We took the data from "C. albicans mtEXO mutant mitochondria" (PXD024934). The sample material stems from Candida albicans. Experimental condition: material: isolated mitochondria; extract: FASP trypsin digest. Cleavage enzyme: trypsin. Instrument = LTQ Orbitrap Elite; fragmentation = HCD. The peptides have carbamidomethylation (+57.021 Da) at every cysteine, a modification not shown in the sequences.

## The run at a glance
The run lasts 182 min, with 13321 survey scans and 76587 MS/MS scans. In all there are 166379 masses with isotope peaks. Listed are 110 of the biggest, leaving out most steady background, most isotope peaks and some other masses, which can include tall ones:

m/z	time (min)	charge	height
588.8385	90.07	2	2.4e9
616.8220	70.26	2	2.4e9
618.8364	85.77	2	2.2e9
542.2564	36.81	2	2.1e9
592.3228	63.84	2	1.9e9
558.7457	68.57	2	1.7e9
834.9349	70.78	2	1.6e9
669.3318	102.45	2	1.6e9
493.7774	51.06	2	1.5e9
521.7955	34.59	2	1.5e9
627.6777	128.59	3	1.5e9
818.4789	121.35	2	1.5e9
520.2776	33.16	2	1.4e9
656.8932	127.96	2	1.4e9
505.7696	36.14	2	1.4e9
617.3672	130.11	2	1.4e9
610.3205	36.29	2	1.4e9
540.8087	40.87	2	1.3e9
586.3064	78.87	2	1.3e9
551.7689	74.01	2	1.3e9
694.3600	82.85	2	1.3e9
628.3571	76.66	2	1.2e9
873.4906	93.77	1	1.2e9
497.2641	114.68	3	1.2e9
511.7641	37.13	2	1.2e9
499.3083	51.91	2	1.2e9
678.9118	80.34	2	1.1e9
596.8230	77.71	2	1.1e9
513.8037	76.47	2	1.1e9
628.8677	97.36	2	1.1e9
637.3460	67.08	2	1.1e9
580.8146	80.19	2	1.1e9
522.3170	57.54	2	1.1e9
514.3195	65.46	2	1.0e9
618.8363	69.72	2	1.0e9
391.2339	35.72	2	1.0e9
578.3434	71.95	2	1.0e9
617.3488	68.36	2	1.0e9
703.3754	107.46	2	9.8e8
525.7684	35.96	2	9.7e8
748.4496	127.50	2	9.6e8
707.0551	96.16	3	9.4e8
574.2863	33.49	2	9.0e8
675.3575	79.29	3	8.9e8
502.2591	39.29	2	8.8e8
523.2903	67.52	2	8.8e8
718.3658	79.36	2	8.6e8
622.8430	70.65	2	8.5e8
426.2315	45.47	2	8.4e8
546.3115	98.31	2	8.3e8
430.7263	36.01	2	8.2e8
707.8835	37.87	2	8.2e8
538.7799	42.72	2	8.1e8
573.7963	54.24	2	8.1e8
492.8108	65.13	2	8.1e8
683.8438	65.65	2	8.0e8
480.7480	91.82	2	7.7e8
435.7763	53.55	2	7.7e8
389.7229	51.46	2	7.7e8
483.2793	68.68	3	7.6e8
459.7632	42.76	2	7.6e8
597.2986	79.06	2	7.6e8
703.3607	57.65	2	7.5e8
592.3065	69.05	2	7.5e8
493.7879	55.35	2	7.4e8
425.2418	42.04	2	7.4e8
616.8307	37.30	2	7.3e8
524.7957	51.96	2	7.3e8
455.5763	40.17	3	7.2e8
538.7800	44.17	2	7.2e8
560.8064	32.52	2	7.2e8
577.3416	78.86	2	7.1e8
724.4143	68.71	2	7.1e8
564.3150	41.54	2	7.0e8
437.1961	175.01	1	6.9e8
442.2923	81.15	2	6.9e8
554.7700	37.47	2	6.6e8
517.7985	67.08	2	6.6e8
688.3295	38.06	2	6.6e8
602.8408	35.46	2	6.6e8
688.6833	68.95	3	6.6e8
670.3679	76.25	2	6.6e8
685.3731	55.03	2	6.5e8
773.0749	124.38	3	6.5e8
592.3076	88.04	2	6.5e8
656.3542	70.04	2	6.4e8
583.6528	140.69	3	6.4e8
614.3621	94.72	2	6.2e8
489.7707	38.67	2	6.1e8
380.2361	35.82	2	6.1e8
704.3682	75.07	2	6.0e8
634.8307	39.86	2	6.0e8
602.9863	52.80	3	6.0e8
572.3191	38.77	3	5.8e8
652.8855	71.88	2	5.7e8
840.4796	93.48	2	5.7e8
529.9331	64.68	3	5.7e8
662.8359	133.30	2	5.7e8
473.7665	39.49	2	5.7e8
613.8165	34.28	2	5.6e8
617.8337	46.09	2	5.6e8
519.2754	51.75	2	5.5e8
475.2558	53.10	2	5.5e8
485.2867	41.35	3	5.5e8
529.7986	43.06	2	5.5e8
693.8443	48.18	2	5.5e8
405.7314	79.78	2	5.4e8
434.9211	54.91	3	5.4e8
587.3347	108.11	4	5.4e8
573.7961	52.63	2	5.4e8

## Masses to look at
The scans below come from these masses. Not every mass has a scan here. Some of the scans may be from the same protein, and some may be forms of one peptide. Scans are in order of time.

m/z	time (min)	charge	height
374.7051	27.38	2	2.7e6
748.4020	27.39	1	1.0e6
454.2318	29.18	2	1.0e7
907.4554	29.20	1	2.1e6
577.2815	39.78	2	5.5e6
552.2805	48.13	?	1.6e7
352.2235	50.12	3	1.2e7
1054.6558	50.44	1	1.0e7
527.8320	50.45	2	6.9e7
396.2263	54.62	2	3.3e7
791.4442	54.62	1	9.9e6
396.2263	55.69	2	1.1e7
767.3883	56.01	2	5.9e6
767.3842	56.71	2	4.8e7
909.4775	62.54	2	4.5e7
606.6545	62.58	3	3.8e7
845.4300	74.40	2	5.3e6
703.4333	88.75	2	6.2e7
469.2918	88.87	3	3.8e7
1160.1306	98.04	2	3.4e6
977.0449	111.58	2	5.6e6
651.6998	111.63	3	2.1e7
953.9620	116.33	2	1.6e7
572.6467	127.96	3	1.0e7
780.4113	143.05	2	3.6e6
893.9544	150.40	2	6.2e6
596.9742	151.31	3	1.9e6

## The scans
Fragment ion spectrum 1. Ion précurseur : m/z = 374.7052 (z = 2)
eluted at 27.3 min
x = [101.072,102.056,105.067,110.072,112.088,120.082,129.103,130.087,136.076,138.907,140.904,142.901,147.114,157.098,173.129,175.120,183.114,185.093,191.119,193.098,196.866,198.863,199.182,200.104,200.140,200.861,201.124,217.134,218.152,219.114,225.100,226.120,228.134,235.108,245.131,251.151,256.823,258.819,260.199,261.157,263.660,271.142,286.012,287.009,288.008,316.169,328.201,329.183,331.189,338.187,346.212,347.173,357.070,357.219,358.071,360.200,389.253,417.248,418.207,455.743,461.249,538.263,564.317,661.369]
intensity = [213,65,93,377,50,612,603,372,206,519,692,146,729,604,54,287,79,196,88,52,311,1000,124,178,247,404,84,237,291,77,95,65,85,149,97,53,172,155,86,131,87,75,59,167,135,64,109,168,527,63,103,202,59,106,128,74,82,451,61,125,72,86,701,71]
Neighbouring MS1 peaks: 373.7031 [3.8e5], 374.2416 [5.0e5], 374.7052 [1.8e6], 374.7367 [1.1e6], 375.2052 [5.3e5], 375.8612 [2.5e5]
Fragment matches:
  147.114 y1 +K
  218.152 y2 +A
  346.212 y3 +Q
  417.248 y4 +A
  564.317 y5 +F
  661.369 y6 +P
  331.189 y6²⁺
  185.093 b2 +SP
  129.103 y1-H2O
  130.087 y1-NH3
  200.140 y2-H2O
  201.124 y2-NH3
  328.201 y3-H2O
  329.183 y3-NH3
  157.098 a2
  271.142 int AQA
  316.169 int PFA
  347.173 int FAQ
  101.072 immonium Q
  120.082 immonium F
First choice: SPFAQAK
Estimated confidence: 0.98
Other possibilities: none

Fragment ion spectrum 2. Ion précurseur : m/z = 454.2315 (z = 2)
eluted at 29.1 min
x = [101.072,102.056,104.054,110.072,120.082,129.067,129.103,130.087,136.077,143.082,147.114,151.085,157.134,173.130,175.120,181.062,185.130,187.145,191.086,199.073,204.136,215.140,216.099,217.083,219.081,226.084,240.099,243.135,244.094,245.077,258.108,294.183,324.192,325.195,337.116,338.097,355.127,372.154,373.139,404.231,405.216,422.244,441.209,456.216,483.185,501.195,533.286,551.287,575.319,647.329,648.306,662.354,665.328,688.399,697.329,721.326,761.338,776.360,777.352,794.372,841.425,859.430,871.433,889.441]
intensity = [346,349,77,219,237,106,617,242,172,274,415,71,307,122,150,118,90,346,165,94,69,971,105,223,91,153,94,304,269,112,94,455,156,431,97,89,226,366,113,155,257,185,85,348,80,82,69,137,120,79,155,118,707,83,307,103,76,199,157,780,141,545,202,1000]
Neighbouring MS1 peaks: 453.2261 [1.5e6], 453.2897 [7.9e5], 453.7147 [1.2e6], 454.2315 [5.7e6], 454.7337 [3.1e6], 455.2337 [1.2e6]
Fragment matches:
  147.114 y1 +K
  294.183 y2 +F
  422.244 y3 +Q
  551.287 y4 +E
  665.328 y5 +N
  794.372 y6 +E
  243.135 b2 +IE
  129.103 y1-H2O
  130.087 y1-NH3
  404.231 y3-H2O
  405.216 y3-NH3
  648.306 y5-NH3
  776.360 y6-H2O
  777.352 y6-NH3
  215.140 a2
  355.127 int ENE-H2O
  372.154 int NEQ
  373.139 int ENE
  501.195 int ENEQ
  101.072 immonium Q
  102.056 immonium E
  120.082 immonium F
First choice: IENEQFK
Estimated confidence: 0.99
Other possibilities: none

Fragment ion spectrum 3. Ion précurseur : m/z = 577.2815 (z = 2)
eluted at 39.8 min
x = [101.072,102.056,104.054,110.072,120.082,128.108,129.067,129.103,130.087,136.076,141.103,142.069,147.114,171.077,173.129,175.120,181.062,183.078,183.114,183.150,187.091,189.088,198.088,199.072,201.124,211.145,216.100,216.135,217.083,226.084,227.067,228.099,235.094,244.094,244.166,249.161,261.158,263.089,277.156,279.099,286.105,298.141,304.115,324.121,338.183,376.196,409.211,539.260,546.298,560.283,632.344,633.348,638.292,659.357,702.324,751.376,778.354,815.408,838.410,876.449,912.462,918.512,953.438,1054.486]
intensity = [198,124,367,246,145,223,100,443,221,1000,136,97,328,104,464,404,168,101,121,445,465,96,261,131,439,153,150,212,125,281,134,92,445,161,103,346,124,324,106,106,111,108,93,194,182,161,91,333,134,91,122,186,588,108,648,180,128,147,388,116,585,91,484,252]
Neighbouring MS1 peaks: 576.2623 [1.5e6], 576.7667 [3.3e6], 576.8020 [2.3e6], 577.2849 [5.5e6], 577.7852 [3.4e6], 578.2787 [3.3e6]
Fragment matches:
  175.120 y1 +R
  338.183 y2 +Y
  638.292 y5 +GNE
  751.376 y6 +L
  376.196 y6²⁺
  838.410 y7 +S
  953.438 y8 +D
  1054.486 y9 +T
  201.124 b2 +VT
  183.114 b2-H2O
  298.141 b3-H2O
  173.129 a2
  286.105 int TDS-H2O
  304.115 int TDS
  102.056 immonium E
  136.076 immonium Y
First choice: VTDSLGNEYR
Estimated confidence: 0.99
Other possibilities: none
Probably mixed in: QDPIYYSNR (2+), giving b2 244.094, y4 539.260, y5 702.324, y6 815.408, y7 912.462

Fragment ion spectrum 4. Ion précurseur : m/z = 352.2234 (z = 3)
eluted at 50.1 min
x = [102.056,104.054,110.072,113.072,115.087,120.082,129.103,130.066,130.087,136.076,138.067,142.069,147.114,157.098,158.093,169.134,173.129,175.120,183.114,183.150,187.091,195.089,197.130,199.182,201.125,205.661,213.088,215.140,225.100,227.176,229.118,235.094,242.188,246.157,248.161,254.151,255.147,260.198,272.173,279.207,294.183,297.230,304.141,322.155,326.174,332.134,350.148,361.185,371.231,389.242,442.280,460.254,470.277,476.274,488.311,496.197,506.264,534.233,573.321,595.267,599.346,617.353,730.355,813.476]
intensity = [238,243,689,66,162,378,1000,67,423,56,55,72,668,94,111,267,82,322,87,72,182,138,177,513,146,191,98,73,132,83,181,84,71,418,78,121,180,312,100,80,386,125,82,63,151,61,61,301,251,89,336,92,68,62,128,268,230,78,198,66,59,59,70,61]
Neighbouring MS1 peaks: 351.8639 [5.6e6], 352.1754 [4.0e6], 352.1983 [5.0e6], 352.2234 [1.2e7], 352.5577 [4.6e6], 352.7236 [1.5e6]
Fragment matches:
  147.114 y1 +K
  260.198 y2 +L
  389.242 y3 +E
  488.311 y4 +V
  617.353 y5 +E
  813.476 y7 +PV
  242.188 b2 +LK
  129.103 y1-H2O
  130.087 y1-NH3
  371.231 y3-H2O
  599.346 y5-H2O
  102.056 immonium E
First choice: LKPVEVELK
Estimated confidence: 0.99
Other possibilities: none
Probably mixed in: HGWDVVDAR (3+), giving y1 175.120, b2 195.089, y2 246.157, y3 361.185, y4 460.254, b4 496.197, b5 595.267

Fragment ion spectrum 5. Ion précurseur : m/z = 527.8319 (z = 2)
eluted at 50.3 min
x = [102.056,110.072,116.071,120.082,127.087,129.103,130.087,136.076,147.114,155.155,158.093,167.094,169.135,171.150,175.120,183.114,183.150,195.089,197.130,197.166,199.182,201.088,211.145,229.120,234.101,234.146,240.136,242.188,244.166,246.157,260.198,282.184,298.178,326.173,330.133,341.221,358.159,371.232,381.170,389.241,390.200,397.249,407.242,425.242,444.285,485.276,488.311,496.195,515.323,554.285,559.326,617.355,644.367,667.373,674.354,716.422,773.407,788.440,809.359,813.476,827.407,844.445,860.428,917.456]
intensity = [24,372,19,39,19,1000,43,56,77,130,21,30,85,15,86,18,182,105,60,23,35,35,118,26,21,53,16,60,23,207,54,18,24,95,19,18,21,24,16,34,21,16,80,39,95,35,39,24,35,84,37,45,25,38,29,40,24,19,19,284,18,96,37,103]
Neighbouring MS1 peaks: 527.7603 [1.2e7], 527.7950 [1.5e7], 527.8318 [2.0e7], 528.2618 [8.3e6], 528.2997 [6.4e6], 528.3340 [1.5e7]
The same neutral mass as scan 4, in a different charge state and at about the same time. The peaks in common include scan 4's b2, y1, y2, y3, y4, y5 and y7.
Fragment matches:
  147.114 y1 +K
  260.198 y2 +L
  389.241 y3 +E
  488.311 y4 +V
  617.355 y5 +E
  716.422 y6 +V
  813.476 y7 +P
  407.242 y7²⁺
  242.188 b2 +LK
  129.103 y1-H2O
  130.087 y1-NH3
  371.232 y3-H2O
  211.145 b4-NH3²⁺
  102.056 immonium E
First choice: LKPVEVELK
Estimated confidence: 0.99
Other possibilities: none
Probably mixed in: HGWDVVDAR (2+), giving y1 175.120, b2 195.089, y2 246.157, b3 381.170, b4 496.195, y5 559.326, y6 674.354, b7 809.359, y7 860.428, y8 917.456

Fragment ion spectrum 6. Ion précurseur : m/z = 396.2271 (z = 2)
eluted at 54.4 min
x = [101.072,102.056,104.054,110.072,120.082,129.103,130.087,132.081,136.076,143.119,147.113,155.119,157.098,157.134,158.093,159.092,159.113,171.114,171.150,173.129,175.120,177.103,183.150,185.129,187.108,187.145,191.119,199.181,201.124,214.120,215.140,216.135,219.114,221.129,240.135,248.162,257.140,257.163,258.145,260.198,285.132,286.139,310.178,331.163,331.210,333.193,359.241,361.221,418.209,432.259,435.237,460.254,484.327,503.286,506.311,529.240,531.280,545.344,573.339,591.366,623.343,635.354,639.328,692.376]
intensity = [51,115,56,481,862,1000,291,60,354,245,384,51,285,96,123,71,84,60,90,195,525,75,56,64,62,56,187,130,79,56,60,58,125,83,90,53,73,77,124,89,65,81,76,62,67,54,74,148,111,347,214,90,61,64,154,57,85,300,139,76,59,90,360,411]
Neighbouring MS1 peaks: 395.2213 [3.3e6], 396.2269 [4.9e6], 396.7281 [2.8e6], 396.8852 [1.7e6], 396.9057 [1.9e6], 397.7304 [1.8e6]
Fragment matches:
  175.120 y1 +R
  359.241 y3 +AL
  506.311 y4 +F
  635.354 y5 +E
  692.376 y6 +G
  157.098 b2 +VG
  286.139 b3 +E
  158.093 y1-NH3
  129.103 a2
  258.145 a3
  102.056 immonium E
  120.082 immonium F
First choice: VGEFALR
Estimated confidence: 0.95
Other possibilities: none
Probably mixed in: SKDSIILASVR (3+), giving b2 216.135, b3 331.163, y3 361.221, y4 432.259, b5 531.280, y5 545.344

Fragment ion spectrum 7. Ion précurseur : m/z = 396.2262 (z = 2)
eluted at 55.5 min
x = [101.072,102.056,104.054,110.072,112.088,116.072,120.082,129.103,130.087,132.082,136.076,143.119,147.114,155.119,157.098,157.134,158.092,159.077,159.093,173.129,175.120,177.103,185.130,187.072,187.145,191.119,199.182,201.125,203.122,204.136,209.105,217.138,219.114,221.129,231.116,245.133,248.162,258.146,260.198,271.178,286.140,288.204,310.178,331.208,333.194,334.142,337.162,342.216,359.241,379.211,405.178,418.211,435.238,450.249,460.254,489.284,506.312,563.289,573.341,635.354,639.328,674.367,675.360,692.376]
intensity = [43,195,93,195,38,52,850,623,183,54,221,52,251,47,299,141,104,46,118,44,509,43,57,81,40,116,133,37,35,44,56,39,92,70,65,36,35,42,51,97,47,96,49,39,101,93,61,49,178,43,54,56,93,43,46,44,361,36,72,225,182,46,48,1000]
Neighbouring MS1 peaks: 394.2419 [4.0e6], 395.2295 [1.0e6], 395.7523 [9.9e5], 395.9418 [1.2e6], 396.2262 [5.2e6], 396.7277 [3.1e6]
The same precursor as scan 6. The peaks in common include that scan's b2, b3, y1, y3, y4, y5 and y6.
Fragment matches:
  175.120 y1 +R
  288.204 y2 +L
  359.241 y3 +A
  506.312 y4 +F
  635.354 y5 +E
  692.376 y6 +G
  157.098 b2 +VG
  286.140 b3 +E
  158.092 y1-NH3
  271.178 y2-NH3
  342.216 y3-NH3
  489.284 y4-NH3
  674.367 y6-H2O
  129.103 a2
  258.146 a3
  157.134 int AL-CO
  159.077 int GE-CO
  185.130 int AL
  187.072 int GE
  191.119 int FA-CO
  219.114 int FA
  334.142 int GEF
  405.178 int GEFA
  102.056 immonium E
  112.088 immonium R-NH3
  120.082 immonium F
First choice: VGEFALR
Estimated confidence: 0.99
Other possibilities: none

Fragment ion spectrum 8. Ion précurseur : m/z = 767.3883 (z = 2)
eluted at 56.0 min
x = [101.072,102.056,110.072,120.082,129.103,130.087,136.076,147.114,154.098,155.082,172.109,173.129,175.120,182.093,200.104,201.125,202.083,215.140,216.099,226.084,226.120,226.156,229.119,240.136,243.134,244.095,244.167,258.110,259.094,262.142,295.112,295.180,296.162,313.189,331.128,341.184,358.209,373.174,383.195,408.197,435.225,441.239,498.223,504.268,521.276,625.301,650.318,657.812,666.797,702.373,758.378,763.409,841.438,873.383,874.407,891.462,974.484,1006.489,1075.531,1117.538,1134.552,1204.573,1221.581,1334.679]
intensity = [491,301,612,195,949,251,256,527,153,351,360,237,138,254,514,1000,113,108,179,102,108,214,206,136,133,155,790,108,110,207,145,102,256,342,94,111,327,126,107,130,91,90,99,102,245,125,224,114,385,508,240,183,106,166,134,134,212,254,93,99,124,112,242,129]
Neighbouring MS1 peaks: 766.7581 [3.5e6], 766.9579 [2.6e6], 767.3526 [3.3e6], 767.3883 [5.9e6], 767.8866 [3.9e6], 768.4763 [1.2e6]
Fragment matches:
  147.114 y1 +K
  244.167 y2 +P
  358.209 y3 +N
  521.276 y4 +Y
  650.318 y5 +E
  763.409 y6 +L
  891.462 y7 +Q
  1006.489 y8 +D
  1134.552 y9 +Q
  1221.581 y10 +S
  200.104 b2 +QA
  313.189 b3 +L
  129.103 y1-H2O
  130.087 y1-NH3
  226.156 y2-H2O
  341.184 y3-NH3
  182.093 b2-H2O
  295.180 b3-H2O
  296.162 b3-NH3
  383.195 b4-NH3
  625.301 b6-H2O
  101.072 a1
  172.109 a2
  758.378 prec-H2O²⁺
  173.129 int LS-CO
  201.125 int LS
  215.140 int LE-CO
  216.099 int SQ
  243.134 int LE
  244.095 int QD
  331.128 int SQD
  102.056 immonium E
  136.076 immonium Y
First choice: QALSQDQLEYNPK
Estimated confidence: 0.99
Other possibilities: none

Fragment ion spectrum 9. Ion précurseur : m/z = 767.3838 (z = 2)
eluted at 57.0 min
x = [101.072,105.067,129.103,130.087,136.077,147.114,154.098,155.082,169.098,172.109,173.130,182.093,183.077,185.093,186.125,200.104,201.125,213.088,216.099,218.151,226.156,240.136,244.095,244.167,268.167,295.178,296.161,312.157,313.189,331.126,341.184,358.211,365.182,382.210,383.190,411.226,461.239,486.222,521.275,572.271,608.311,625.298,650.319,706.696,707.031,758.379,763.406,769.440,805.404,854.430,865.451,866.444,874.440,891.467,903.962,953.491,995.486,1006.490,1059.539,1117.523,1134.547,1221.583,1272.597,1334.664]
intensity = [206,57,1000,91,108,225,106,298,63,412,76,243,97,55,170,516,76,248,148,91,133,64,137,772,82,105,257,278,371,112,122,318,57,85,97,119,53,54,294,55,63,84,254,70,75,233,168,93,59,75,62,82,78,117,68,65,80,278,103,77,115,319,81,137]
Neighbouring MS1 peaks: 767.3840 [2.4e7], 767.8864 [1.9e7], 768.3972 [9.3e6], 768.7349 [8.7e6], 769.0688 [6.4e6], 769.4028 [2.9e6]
The same precursor as scan 8. Shared peaks include that scan's y3, y4, y5, y6, y7, y8, y9 and y10.
Fragment matches:
  147.114 y1 +K
  244.167 y2 +P
  358.211 y3 +N
  521.275 y4 +Y
  650.319 y5 +E
  763.406 y6 +L
  891.467 y7 +Q
  1006.490 y8 +D
  1134.547 y9 +Q
  1221.583 y10 +S
  1334.664 y11 +L
  200.104 b2 +QA
  313.189 b3 +L
  129.103 y1-H2O
  130.087 y1-NH3
  226.156 y2-H2O
  341.184 y3-NH3
  874.440 y7-NH3
  1117.523 y9-NH3
  182.093 b2-H2O
  183.077 b2-NH3
  295.178 b3-H2O
  296.161 b3-NH3
  625.298 b6-H2O
  866.444 b8-H2O
  995.486 b9-H2O
  1272.597 b11-H2O
  101.072 a1
  172.109 a2
  758.379 prec-H2O²⁺
  173.130 int LS-CO
  201.125 int LS
  216.099 int SQ
  244.095 int QD
  331.126 int SQD
  486.222 int DQLE
  136.077 immonium Y
First choice: QALSQDQLEYNPK
Estimated confidence: 0.99
Other possibilities: none

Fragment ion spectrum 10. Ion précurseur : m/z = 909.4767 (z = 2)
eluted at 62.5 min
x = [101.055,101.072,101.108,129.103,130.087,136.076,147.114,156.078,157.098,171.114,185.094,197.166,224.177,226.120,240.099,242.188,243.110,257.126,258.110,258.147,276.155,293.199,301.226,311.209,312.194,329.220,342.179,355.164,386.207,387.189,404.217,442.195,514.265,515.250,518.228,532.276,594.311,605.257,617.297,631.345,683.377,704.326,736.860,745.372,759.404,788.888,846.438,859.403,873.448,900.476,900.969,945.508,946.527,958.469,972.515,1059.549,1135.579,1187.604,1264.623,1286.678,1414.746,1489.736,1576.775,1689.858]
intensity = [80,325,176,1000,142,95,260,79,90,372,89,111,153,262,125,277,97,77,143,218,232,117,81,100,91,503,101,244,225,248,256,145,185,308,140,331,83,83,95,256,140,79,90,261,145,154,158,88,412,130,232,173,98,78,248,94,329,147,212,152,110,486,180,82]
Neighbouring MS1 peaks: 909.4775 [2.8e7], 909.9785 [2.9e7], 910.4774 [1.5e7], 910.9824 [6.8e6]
Fragment matches:
  147.114 y1 +K
  276.155 y2 +E
  404.217 y3 +Q
  532.276 y4 +Q
  631.345 y5 +V
  759.404 y6 +Q
  873.448 y7 +N
  972.515 y8 +V
  1135.579 y9 +Y
  1264.623 y10 +E
  1489.736 y12 +PQ
  745.372 y12²⁺
  1576.775 y13 +S
  788.888 y13²⁺
  1689.858 y14 +L
  242.188 b2 +KL
  329.220 b3 +S
  683.377 b6 +PQE
  846.438 b7 +Y
  945.508 b8 +V
  1059.549 b9 +N
  1187.604 b10 +Q
  594.311 b10²⁺
  1286.678 b11 +V
  1414.746 b12 +Q
  129.103 y1-H2O
  130.087 y1-NH3
  258.147 y2-H2O
  386.207 y3-H2O
  387.189 y3-NH3
  514.265 y4-H2O
  515.250 y4-NH3
  736.860 y12-NH3²⁺
  224.177 b2-H2O
  311.209 b3-H2O
  312.194 b3-NH3
  101.108 a1
  301.226 a3
  900.476 prec-H2O²⁺
  900.969 prec-NH3²⁺
  157.098 int SP-CO
  185.094 int SP
  226.120 int PQ
  240.099 int QE-H2O
  243.110 int NQ
  257.126 int QQ
  258.110 int QE
  342.179 int VNQ
  355.164 int PQE
  442.195 int SPQE
  518.228 int PQEY
  617.297 int PQEYV
  101.072 immonium Q
  136.076 immonium Y
First choice: KLSPQEYVNQVQQEK
Estimated confidence: 0.99
Other possibilities: none

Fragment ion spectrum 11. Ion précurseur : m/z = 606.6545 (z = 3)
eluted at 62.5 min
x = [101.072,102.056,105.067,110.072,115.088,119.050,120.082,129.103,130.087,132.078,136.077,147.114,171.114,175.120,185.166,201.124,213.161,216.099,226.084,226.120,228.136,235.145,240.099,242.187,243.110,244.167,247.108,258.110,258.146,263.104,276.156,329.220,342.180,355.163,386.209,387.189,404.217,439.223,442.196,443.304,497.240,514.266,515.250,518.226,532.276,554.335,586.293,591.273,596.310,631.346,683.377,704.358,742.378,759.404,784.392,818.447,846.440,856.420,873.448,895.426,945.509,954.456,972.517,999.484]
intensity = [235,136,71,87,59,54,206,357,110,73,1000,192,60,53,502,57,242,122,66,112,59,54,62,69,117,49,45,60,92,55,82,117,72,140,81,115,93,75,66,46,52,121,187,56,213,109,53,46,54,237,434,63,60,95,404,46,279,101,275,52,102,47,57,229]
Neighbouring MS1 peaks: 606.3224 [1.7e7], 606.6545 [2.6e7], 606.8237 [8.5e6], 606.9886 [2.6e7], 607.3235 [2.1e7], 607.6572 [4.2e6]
The same neutral mass as scan 10, at another charge and at about the same time. Recurring here: that scan's y1, y2, y3, y4, y5, y6, y7 and y8.
Fragment matches:
  147.114 y1 +K
  276.156 y2 +E
  404.217 y3 +Q
  532.276 y4 +Q
  631.346 y5 +V
  759.404 y6 +Q
  873.448 y7 +N
  972.517 y8 +V
  242.187 b2 +KL
  329.220 b3 +S
  554.335 b5 +PQ
  683.377 b6 +E
  846.440 b7 +Y
  945.509 b8 +V
  129.103 y1-H2O
  130.087 y1-NH3
  258.146 y2-H2O
  386.209 y3-H2O
  387.189 y3-NH3
  514.266 y4-H2O
  515.250 y4-NH3
  742.378 y6-NH3
  856.420 y7-NH3
  818.447 a7
  201.124 int LS
  226.120 int PQ
  228.136 int QV
  240.099 int QE-H2O
  243.110 int NQ
  258.110 int QE
  342.180 int VNQ
  355.163 int PQE
  442.196 int SPQE
  518.226 int PQEY
  101.072 immonium Q
  102.056 immonium E
  136.077 immonium Y
First choice: KLSPQEYVNQVQQEK
Estimated confidence: 0.99
Other possibilities: none

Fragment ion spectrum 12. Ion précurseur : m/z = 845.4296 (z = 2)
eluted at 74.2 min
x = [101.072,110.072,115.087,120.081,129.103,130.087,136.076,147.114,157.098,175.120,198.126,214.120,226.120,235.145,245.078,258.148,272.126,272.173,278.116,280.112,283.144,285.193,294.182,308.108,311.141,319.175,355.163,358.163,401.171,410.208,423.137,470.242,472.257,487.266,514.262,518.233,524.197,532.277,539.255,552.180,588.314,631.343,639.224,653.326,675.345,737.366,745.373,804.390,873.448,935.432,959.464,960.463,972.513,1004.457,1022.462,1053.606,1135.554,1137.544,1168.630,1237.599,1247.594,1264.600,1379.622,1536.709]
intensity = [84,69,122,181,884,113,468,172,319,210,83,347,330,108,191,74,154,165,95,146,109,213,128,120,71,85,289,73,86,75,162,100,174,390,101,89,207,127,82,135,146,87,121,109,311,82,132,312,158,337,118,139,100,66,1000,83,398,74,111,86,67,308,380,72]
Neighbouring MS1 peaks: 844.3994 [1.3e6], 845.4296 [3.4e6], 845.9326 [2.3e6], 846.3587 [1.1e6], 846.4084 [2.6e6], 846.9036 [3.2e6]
Compared with scan 10, the neutral mass is about 128.09 Da lighter. Shared peaks include scan 10's y1, y4, y5, y7, y8, y10 and y12²⁺.
Fragment matches:
  147.114 y1 +K
  532.277 y4 +QQE
  631.343 y5 +V
  873.448 y7 +NQ
  972.513 y8 +V
  1264.600 y10 +EY
  745.373 y12²⁺ +PQ
  129.103 y1-H2O
  130.087 y1-NH3
  258.148 y2-H2O
  514.262 y4-H2O
  1247.594 y10-NH3
  101.072 immonium Q
  136.076 immonium Y
First choice: LSPQEYVNQVQQEK
Estimated confidence: 0.99
Other possibilities: none

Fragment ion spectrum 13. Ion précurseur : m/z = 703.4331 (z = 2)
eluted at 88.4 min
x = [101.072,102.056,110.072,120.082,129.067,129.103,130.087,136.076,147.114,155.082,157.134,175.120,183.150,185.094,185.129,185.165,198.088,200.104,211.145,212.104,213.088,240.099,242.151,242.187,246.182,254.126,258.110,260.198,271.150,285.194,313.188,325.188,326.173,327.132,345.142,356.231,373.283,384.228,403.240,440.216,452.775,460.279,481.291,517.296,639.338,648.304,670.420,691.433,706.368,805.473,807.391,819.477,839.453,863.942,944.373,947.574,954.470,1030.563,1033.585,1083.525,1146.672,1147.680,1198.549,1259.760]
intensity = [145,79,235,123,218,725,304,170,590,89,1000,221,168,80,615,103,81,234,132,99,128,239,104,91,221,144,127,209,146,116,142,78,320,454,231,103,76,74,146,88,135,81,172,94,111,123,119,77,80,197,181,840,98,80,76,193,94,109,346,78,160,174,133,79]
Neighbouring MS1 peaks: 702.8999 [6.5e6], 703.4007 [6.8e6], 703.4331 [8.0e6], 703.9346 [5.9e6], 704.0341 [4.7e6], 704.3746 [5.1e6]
Fragment matches:
  147.114 y1 +K
  260.198 y2 +L
  373.283 y3 +L
  271.150 b2 +NR
  481.291 b4 +PI
  691.433 b6 +PI
  805.473 b7 +N
  403.240 b7²⁺
  452.775 b8²⁺ +V
  1033.585 b9 +E
  517.296 b9²⁺
  1146.672 b10 +L
  1259.760 b11 +L
  129.103 y1-H2O
  130.087 y1-NH3
  242.187 y2-H2O
  254.126 b2-NH3
  325.188 int PIN
  102.056 immonium E
  1147.680 b10 iso1
First choice: NRPIPINVELLK
Estimated confidence: 0.99
Other possibilities: none

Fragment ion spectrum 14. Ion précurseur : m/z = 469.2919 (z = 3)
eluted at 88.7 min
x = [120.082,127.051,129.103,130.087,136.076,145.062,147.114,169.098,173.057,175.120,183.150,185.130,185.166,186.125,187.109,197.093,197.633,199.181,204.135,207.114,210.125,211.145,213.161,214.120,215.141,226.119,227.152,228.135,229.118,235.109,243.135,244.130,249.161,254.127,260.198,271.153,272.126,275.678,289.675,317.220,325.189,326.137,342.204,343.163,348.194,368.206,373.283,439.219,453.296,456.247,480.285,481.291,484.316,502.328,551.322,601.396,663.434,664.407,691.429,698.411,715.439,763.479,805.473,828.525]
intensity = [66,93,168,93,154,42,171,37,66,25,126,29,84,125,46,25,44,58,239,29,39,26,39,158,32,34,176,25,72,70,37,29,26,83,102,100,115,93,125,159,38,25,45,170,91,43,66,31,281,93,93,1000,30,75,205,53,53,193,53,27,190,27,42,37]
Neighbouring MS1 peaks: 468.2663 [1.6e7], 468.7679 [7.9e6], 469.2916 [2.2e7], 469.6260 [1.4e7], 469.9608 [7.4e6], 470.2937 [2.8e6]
The same neutral mass as scan 13, at another charge and at about the same time. Shared peaks include that scan's b2, b4, b6, b7, y1, y2 and y3.
Fragment matches:
  147.114 y1 +K
  260.198 y2 +L
  373.283 y3 +L
  502.328 y4 +E
  601.396 y5 +V
  715.439 y6 +N
  828.525 y7 +I
  271.153 b2 +NR
  368.206 b3 +P
  481.291 b4 +I
  289.675 b5²⁺ +P
  691.429 b6 +I
  805.473 b7 +N
  129.103 y1-H2O
  130.087 y1-NH3
  484.316 y4-H2O
  698.411 y6-NH3
  254.127 b2-NH3
  453.296 a4
  663.434 a6
  325.189 int PIN
  342.204 int VEL
  343.163 int NVE
First choice: NRPIPINVELLK
Estimated confidence: 0.99
Other possibilities: none
Probably mixed in: GDVLAYLGK (2+), giving b2 173.057, y2 204.135, b3 272.126, y3 317.220, b5 456.247, y4 480.285, y5 551.322, y6 664.407, y7 763.479

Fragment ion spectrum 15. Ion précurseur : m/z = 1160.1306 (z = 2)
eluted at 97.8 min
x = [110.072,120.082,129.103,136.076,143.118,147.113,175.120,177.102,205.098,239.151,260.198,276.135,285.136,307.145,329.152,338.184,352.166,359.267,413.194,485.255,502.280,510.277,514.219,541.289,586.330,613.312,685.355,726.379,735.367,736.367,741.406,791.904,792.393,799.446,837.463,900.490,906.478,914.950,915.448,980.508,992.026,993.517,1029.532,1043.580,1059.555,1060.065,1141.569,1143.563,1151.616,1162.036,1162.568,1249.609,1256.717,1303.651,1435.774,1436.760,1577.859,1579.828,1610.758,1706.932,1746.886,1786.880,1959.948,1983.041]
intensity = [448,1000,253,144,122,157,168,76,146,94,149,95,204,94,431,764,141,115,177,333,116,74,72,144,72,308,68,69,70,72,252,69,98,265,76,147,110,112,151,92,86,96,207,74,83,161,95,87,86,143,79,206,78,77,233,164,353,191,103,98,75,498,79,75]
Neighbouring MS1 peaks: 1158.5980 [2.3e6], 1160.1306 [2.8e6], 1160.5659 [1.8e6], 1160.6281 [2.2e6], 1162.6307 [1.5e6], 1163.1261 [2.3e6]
Fragment matches: no ion series assigned
First choice: none found

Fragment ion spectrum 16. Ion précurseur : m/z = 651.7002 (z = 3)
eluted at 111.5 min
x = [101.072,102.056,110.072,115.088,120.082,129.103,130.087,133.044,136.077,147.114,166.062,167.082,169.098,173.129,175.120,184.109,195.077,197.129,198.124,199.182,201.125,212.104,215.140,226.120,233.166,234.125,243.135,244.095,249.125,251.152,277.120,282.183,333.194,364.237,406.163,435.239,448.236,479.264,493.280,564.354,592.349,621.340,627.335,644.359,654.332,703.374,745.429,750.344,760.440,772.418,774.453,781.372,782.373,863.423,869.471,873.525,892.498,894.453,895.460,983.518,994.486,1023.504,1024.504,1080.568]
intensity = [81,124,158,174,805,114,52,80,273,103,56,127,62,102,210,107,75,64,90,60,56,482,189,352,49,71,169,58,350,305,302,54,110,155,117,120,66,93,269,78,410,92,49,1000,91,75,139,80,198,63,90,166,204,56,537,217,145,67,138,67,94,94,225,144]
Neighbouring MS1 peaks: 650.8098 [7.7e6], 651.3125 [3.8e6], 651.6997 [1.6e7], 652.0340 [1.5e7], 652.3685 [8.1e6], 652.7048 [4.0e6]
Fragment matches:
  175.120 y1 +R
  448.236 y3 +CI
  644.359 y5 +PV
  772.418 y6 +Q
  869.471 y7 +P
  435.239 y7²⁺
  983.518 y8 +N
  1080.568 y9 +P
  251.152 b2 +LH
  364.237 b3 +L
  493.280 b4 +E
  592.349 b5 +V
  760.440 b7 +PA
  873.525 b8 +L
  627.335 y5-NH3
  564.354 a5
  282.183 int PAL
  479.264 int HLEV
  101.072 immonium Q
  102.056 immonium E
  110.072 immonium H
  133.044 immonium C(cam)
First choice: LHLEVPALPNPQPVCIR
Estimated confidence: 0.99
Other possibilities: none

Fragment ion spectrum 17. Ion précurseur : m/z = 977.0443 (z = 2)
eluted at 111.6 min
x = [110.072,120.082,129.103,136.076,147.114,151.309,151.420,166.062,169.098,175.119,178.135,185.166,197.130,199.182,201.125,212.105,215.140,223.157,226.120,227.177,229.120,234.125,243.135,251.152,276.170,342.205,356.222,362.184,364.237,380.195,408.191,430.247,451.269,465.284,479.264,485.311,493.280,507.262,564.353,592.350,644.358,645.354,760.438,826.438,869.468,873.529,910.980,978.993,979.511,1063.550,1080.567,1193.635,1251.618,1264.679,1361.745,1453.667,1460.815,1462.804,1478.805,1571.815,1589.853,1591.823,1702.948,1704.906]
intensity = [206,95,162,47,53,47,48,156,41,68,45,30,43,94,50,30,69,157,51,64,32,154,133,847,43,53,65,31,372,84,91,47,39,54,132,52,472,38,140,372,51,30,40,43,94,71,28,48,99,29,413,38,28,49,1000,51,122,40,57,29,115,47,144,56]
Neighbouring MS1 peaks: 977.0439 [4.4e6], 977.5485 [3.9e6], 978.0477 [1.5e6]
Same neutral mass as scan 16, at another charge and at about the same time. Shared peaks include scan 16's b4, b5, b7, b8, y1, y5, y7 and y9.
Fragment matches:
  175.119 y1 +R
  644.358 y5
  869.468 y7 +PQ
  1080.567 y9 +PN
  1264.679 y11 +AL
  1361.745 y12 +P
  1460.815 y13 +V
  1589.853 y14 +E
  1702.948 y15 +L
  251.152 b2 +LH
  364.237 b3 +L
  493.280 b4 +E
  592.350 b5 +V
  760.438 b7 +PA
  873.529 b8 +L
  1063.550 y9-NH3
  223.157 a2
  465.284 a4
  564.353 a5
  169.098 int PA
  197.130 int VP
  201.125 int EV-CO
  212.105 int PN
  215.140 int LE-CO
  226.120 int PQ
  229.120 int EV
  243.135 int LE
  342.205 int LEV
  362.184 int HLE-H2O
  380.195 int HLE
  479.264 int HLEV
  110.072 immonium H
First choice: LHLEVPALPNPQPVCIR
Estimated confidence: 0.99
Other possibilities: none

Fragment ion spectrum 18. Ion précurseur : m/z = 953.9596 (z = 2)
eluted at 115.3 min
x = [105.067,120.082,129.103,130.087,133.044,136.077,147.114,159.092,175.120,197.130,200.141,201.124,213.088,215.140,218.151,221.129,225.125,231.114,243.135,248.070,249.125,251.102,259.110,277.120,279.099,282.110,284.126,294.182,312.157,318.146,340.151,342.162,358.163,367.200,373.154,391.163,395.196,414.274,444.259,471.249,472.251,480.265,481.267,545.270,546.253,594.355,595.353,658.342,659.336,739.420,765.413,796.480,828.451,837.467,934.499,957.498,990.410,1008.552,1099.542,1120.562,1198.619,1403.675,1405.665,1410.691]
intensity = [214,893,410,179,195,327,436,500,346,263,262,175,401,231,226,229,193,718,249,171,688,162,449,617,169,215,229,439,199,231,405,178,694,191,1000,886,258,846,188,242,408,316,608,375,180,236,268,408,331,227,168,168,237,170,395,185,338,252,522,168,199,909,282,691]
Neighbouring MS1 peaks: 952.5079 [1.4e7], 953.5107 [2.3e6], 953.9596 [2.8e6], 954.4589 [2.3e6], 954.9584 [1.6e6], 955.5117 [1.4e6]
Fragment matches:
  147.114 y1 +K
  218.151 y2 +A
  414.274 y4 +PV
  658.342 y6 +ED
  828.451 y8 +GI
  957.498 y9 +E
  1120.562 y10 +Y
  1403.675 y13 +PDA
  277.120 b2 +EF
  391.163 b3 +N
  129.103 y1-H2O
  130.087 y1-NH3
  200.141 y2-H2O
  201.124 y2-NH3
  259.110 b2-H2O
  373.154 b3-H2O
  249.125 a2
  284.126 int PDA
  312.157 int DPV
  340.151 int IED-H2O
  358.163 int IED
  120.082 immonium F
  136.077 immonium Y
First choice: EFNLPDAYEGIEDPVAK
Estimated confidence: 0.99
Other possibilities: none

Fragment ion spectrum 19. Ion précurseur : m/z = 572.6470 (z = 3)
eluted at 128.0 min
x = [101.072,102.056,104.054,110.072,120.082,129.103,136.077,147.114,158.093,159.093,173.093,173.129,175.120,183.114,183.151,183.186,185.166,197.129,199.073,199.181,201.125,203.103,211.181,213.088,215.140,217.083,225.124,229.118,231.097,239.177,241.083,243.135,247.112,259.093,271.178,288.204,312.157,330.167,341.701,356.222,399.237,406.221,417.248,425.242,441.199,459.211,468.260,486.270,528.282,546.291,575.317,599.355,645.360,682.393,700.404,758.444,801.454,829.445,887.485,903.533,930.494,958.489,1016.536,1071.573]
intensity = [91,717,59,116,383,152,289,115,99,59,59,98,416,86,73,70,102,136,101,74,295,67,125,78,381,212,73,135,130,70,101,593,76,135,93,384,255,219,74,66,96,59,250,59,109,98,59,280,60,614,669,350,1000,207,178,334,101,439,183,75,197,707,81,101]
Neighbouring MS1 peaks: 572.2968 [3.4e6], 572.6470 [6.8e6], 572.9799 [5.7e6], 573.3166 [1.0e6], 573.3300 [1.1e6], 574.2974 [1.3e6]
Fragment matches:
  175.120 y1 +R
  288.204 y2 +L
  417.248 y3 +E
  546.291 y4 +E
  645.360 y5 +V
  758.444 y6 +I
  887.485 y7 +E
  1016.536 y8 +E
  399.237 b3 +RIE
  486.270 b4 +S
  599.355 b5 +I
  700.404 b6 +T
  829.445 b7 +E
  958.489 b8 +E
  1071.573 b9 +I
  158.093 y1-NH3
  271.178 y2-NH3
  528.282 y4-H2O
  468.260 b4-H2O
  682.393 b6-H2O
  341.701 b6-H2O²⁺
  406.221 b7-H2O²⁺
  801.454 a7
  930.494 a8
  173.129 int SI-CO
  183.114 int SI-H2O
  197.129 int IT-H2O
  199.073 int ES-H2O
  201.125 int SI
  203.103 int TE-CO
  213.088 int TE-H2O
  215.140 int IT
  217.083 int ES
  225.124 int IE-H2O
  229.118 int VE
  231.097 int TE
  241.083 int EE-H2O
  243.135 int IE
  259.093 int EE
  312.157 int IES-H2O
  330.167 int IES
  102.056 immonium E
First choice: RIESITEEIVEELR
Estimated confidence: 0.99
Other possibilities: none

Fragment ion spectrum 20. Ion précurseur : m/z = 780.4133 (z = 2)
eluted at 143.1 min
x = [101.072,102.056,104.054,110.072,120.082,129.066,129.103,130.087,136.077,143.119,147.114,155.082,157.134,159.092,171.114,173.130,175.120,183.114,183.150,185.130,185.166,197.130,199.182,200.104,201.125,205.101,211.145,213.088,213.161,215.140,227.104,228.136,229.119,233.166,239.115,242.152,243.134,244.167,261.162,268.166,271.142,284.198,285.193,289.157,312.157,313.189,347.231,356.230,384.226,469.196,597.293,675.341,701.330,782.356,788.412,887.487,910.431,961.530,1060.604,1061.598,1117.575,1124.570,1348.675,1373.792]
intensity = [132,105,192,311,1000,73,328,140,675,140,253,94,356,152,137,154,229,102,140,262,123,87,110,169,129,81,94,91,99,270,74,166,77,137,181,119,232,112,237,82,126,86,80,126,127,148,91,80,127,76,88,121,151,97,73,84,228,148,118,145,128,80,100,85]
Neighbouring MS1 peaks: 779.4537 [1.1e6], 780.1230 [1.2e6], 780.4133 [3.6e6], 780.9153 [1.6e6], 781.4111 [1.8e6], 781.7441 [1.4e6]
Against scan 19, the neutral mass is about 156.11 Da lighter. Shared peaks include that scan's y1 and y7. Moved by the same mass: that scan's b3 to 243.134 (b2 here).
Fragment matches:
  175.120 y1 +R
  887.487 y7
  1117.575 y9 +TE
  243.134 b2 +IE
  312.157 b3-H2O
  215.140 a2
  102.056 immonium E
First choice: IESITEEIVEELR
Estimated confidence: 0.90
Other possibilities: none

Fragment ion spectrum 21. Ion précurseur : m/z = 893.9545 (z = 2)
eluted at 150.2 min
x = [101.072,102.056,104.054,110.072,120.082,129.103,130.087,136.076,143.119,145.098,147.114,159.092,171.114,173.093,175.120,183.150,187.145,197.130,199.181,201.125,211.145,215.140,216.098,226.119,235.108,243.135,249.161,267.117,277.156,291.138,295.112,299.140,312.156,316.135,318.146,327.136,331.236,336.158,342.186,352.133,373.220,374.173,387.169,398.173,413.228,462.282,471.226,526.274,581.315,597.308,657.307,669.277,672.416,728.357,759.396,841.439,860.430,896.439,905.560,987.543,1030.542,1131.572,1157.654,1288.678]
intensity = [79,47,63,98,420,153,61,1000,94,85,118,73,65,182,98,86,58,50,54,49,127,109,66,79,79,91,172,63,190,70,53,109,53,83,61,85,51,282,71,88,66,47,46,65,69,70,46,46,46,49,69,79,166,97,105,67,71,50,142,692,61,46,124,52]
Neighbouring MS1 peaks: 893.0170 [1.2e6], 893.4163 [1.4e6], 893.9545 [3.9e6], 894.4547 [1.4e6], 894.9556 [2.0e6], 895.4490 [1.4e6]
Fragment matches:
  147.114 y1 +K
  331.236 y3 +AL
  462.282 y4 +M
  672.416 y6 +PL
  987.543 y9 +PMS
  1157.654 y11 +GI
  173.093 b2 +TA
  336.158 b3 +Y
  129.103 y1-H2O
  130.087 y1-NH3
  318.146 b3-H2O
  669.277 b6-H2O
  145.098 a2
  143.119 int GI-CO
  171.114 int GI
  183.150 int IP-CO
  211.145 int IP
  235.108 int AY
  267.117 int YM-CO
  295.112 int YM
  299.140 int YY-CO
  316.135 int PMS
  327.136 int YY
  342.186 int IPM
  352.133 int YMG
  398.173 int AYY
  413.228 int PLMA
  526.274 int PMSPL
  104.054 immonium M
  136.076 immonium Y
First choice: TAYYMGIPMSPLMALK
Estimated confidence: 0.99
Other possibilities: none

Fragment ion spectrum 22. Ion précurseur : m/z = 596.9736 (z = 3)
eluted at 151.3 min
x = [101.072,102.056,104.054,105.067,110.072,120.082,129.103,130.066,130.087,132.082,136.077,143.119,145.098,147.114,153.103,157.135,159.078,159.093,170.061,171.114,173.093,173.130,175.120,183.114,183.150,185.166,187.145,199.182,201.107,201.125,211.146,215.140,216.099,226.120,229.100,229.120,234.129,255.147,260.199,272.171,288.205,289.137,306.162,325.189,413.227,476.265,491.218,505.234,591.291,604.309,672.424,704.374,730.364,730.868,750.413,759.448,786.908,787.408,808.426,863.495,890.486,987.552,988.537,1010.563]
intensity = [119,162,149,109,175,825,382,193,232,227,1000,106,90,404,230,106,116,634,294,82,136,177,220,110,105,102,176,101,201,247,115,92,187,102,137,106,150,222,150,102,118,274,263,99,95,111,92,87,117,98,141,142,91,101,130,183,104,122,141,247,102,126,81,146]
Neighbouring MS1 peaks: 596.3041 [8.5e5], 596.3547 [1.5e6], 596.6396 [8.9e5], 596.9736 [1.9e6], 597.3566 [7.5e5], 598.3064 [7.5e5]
Fragment matches:
  147.114 y1 +K
  260.199 y2 +L
  759.448 y7
  890.486 y8 +M
  987.552 y9 +P
  173.093 b2 +TA
  129.103 y1-H2O
  130.087 y1-NH3
  145.098 a2
  413.227 int PLMA
  104.054 immonium M
  136.077 immonium Y
First choice: TAYYMGIPMSPLMALK as its M+2 isotope
Estimated confidence: 0.90
Other possibilities: none

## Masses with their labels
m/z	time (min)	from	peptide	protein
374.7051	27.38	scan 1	SPFAQAK	RSM10
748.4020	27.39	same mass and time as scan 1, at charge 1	SPFAQAK	RSM10
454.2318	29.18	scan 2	IENEQFK	RSM10
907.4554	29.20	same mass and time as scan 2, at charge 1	IENEQFK	RSM10
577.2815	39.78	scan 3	VTDSLGNEYR	ERV25
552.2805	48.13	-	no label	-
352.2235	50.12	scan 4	LKPVEVELK	ERV25
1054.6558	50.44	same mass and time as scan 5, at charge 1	LKPVEVELK	ERV25
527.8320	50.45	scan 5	LKPVEVELK	ERV25
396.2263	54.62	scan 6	VGEFALR	RSM10
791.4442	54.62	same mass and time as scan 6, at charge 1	VGEFALR	RSM10
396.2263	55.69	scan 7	VGEFALR	RSM10
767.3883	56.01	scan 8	QALSQDQLEYNPK	RSM10
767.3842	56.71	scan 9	QALSQDQLEYNPK	RSM10
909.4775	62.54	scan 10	KLSPQEYVNQVQQEK	RSM10
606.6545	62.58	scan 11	KLSPQEYVNQVQQEK	RSM10
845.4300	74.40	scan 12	LSPQEYVNQVQQEK	RSM10
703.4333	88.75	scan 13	NRPIPINVELLK	RSM10
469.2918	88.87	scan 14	NRPIPINVELLK	RSM10
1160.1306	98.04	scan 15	no label	-
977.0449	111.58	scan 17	LHLEVPALPNPQPVCIR	ERV25
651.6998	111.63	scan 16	LHLEVPALPNPQPVCIR	ERV25
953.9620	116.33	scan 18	EFNLPDAYEGIEDPVAK	RSM10
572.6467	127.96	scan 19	RIESITEEIVEELR	ERV25
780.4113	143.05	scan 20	IESITEEIVEELR	ERV25
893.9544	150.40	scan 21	TAYYMGIPMSPLMALK	RSM10
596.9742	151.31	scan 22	TAYYMGIPMSPLMALK as its M+2 isotope	RSM10

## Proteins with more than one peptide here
- Scans 1, 2, 6, 7, 8, 9, 10, 11, 12, 13, 14, 18, 21 and 22: 9 peptides of Small ribosomal subunit protein uS10m (RSM10, Q5ADT9). These scans cover residues 17-51, 61-72, 102-124, 135-141 and 203-219 of its 234 residues.
- Scans 3, 4, 5, 16, 17, 19 and 20: 5 peptides of Endoplasmic reticulum vesicle protein 25 (ERV25, Q5A302). These scans cover residues 22-38, 67-76 and 141-163 of its 215 residues.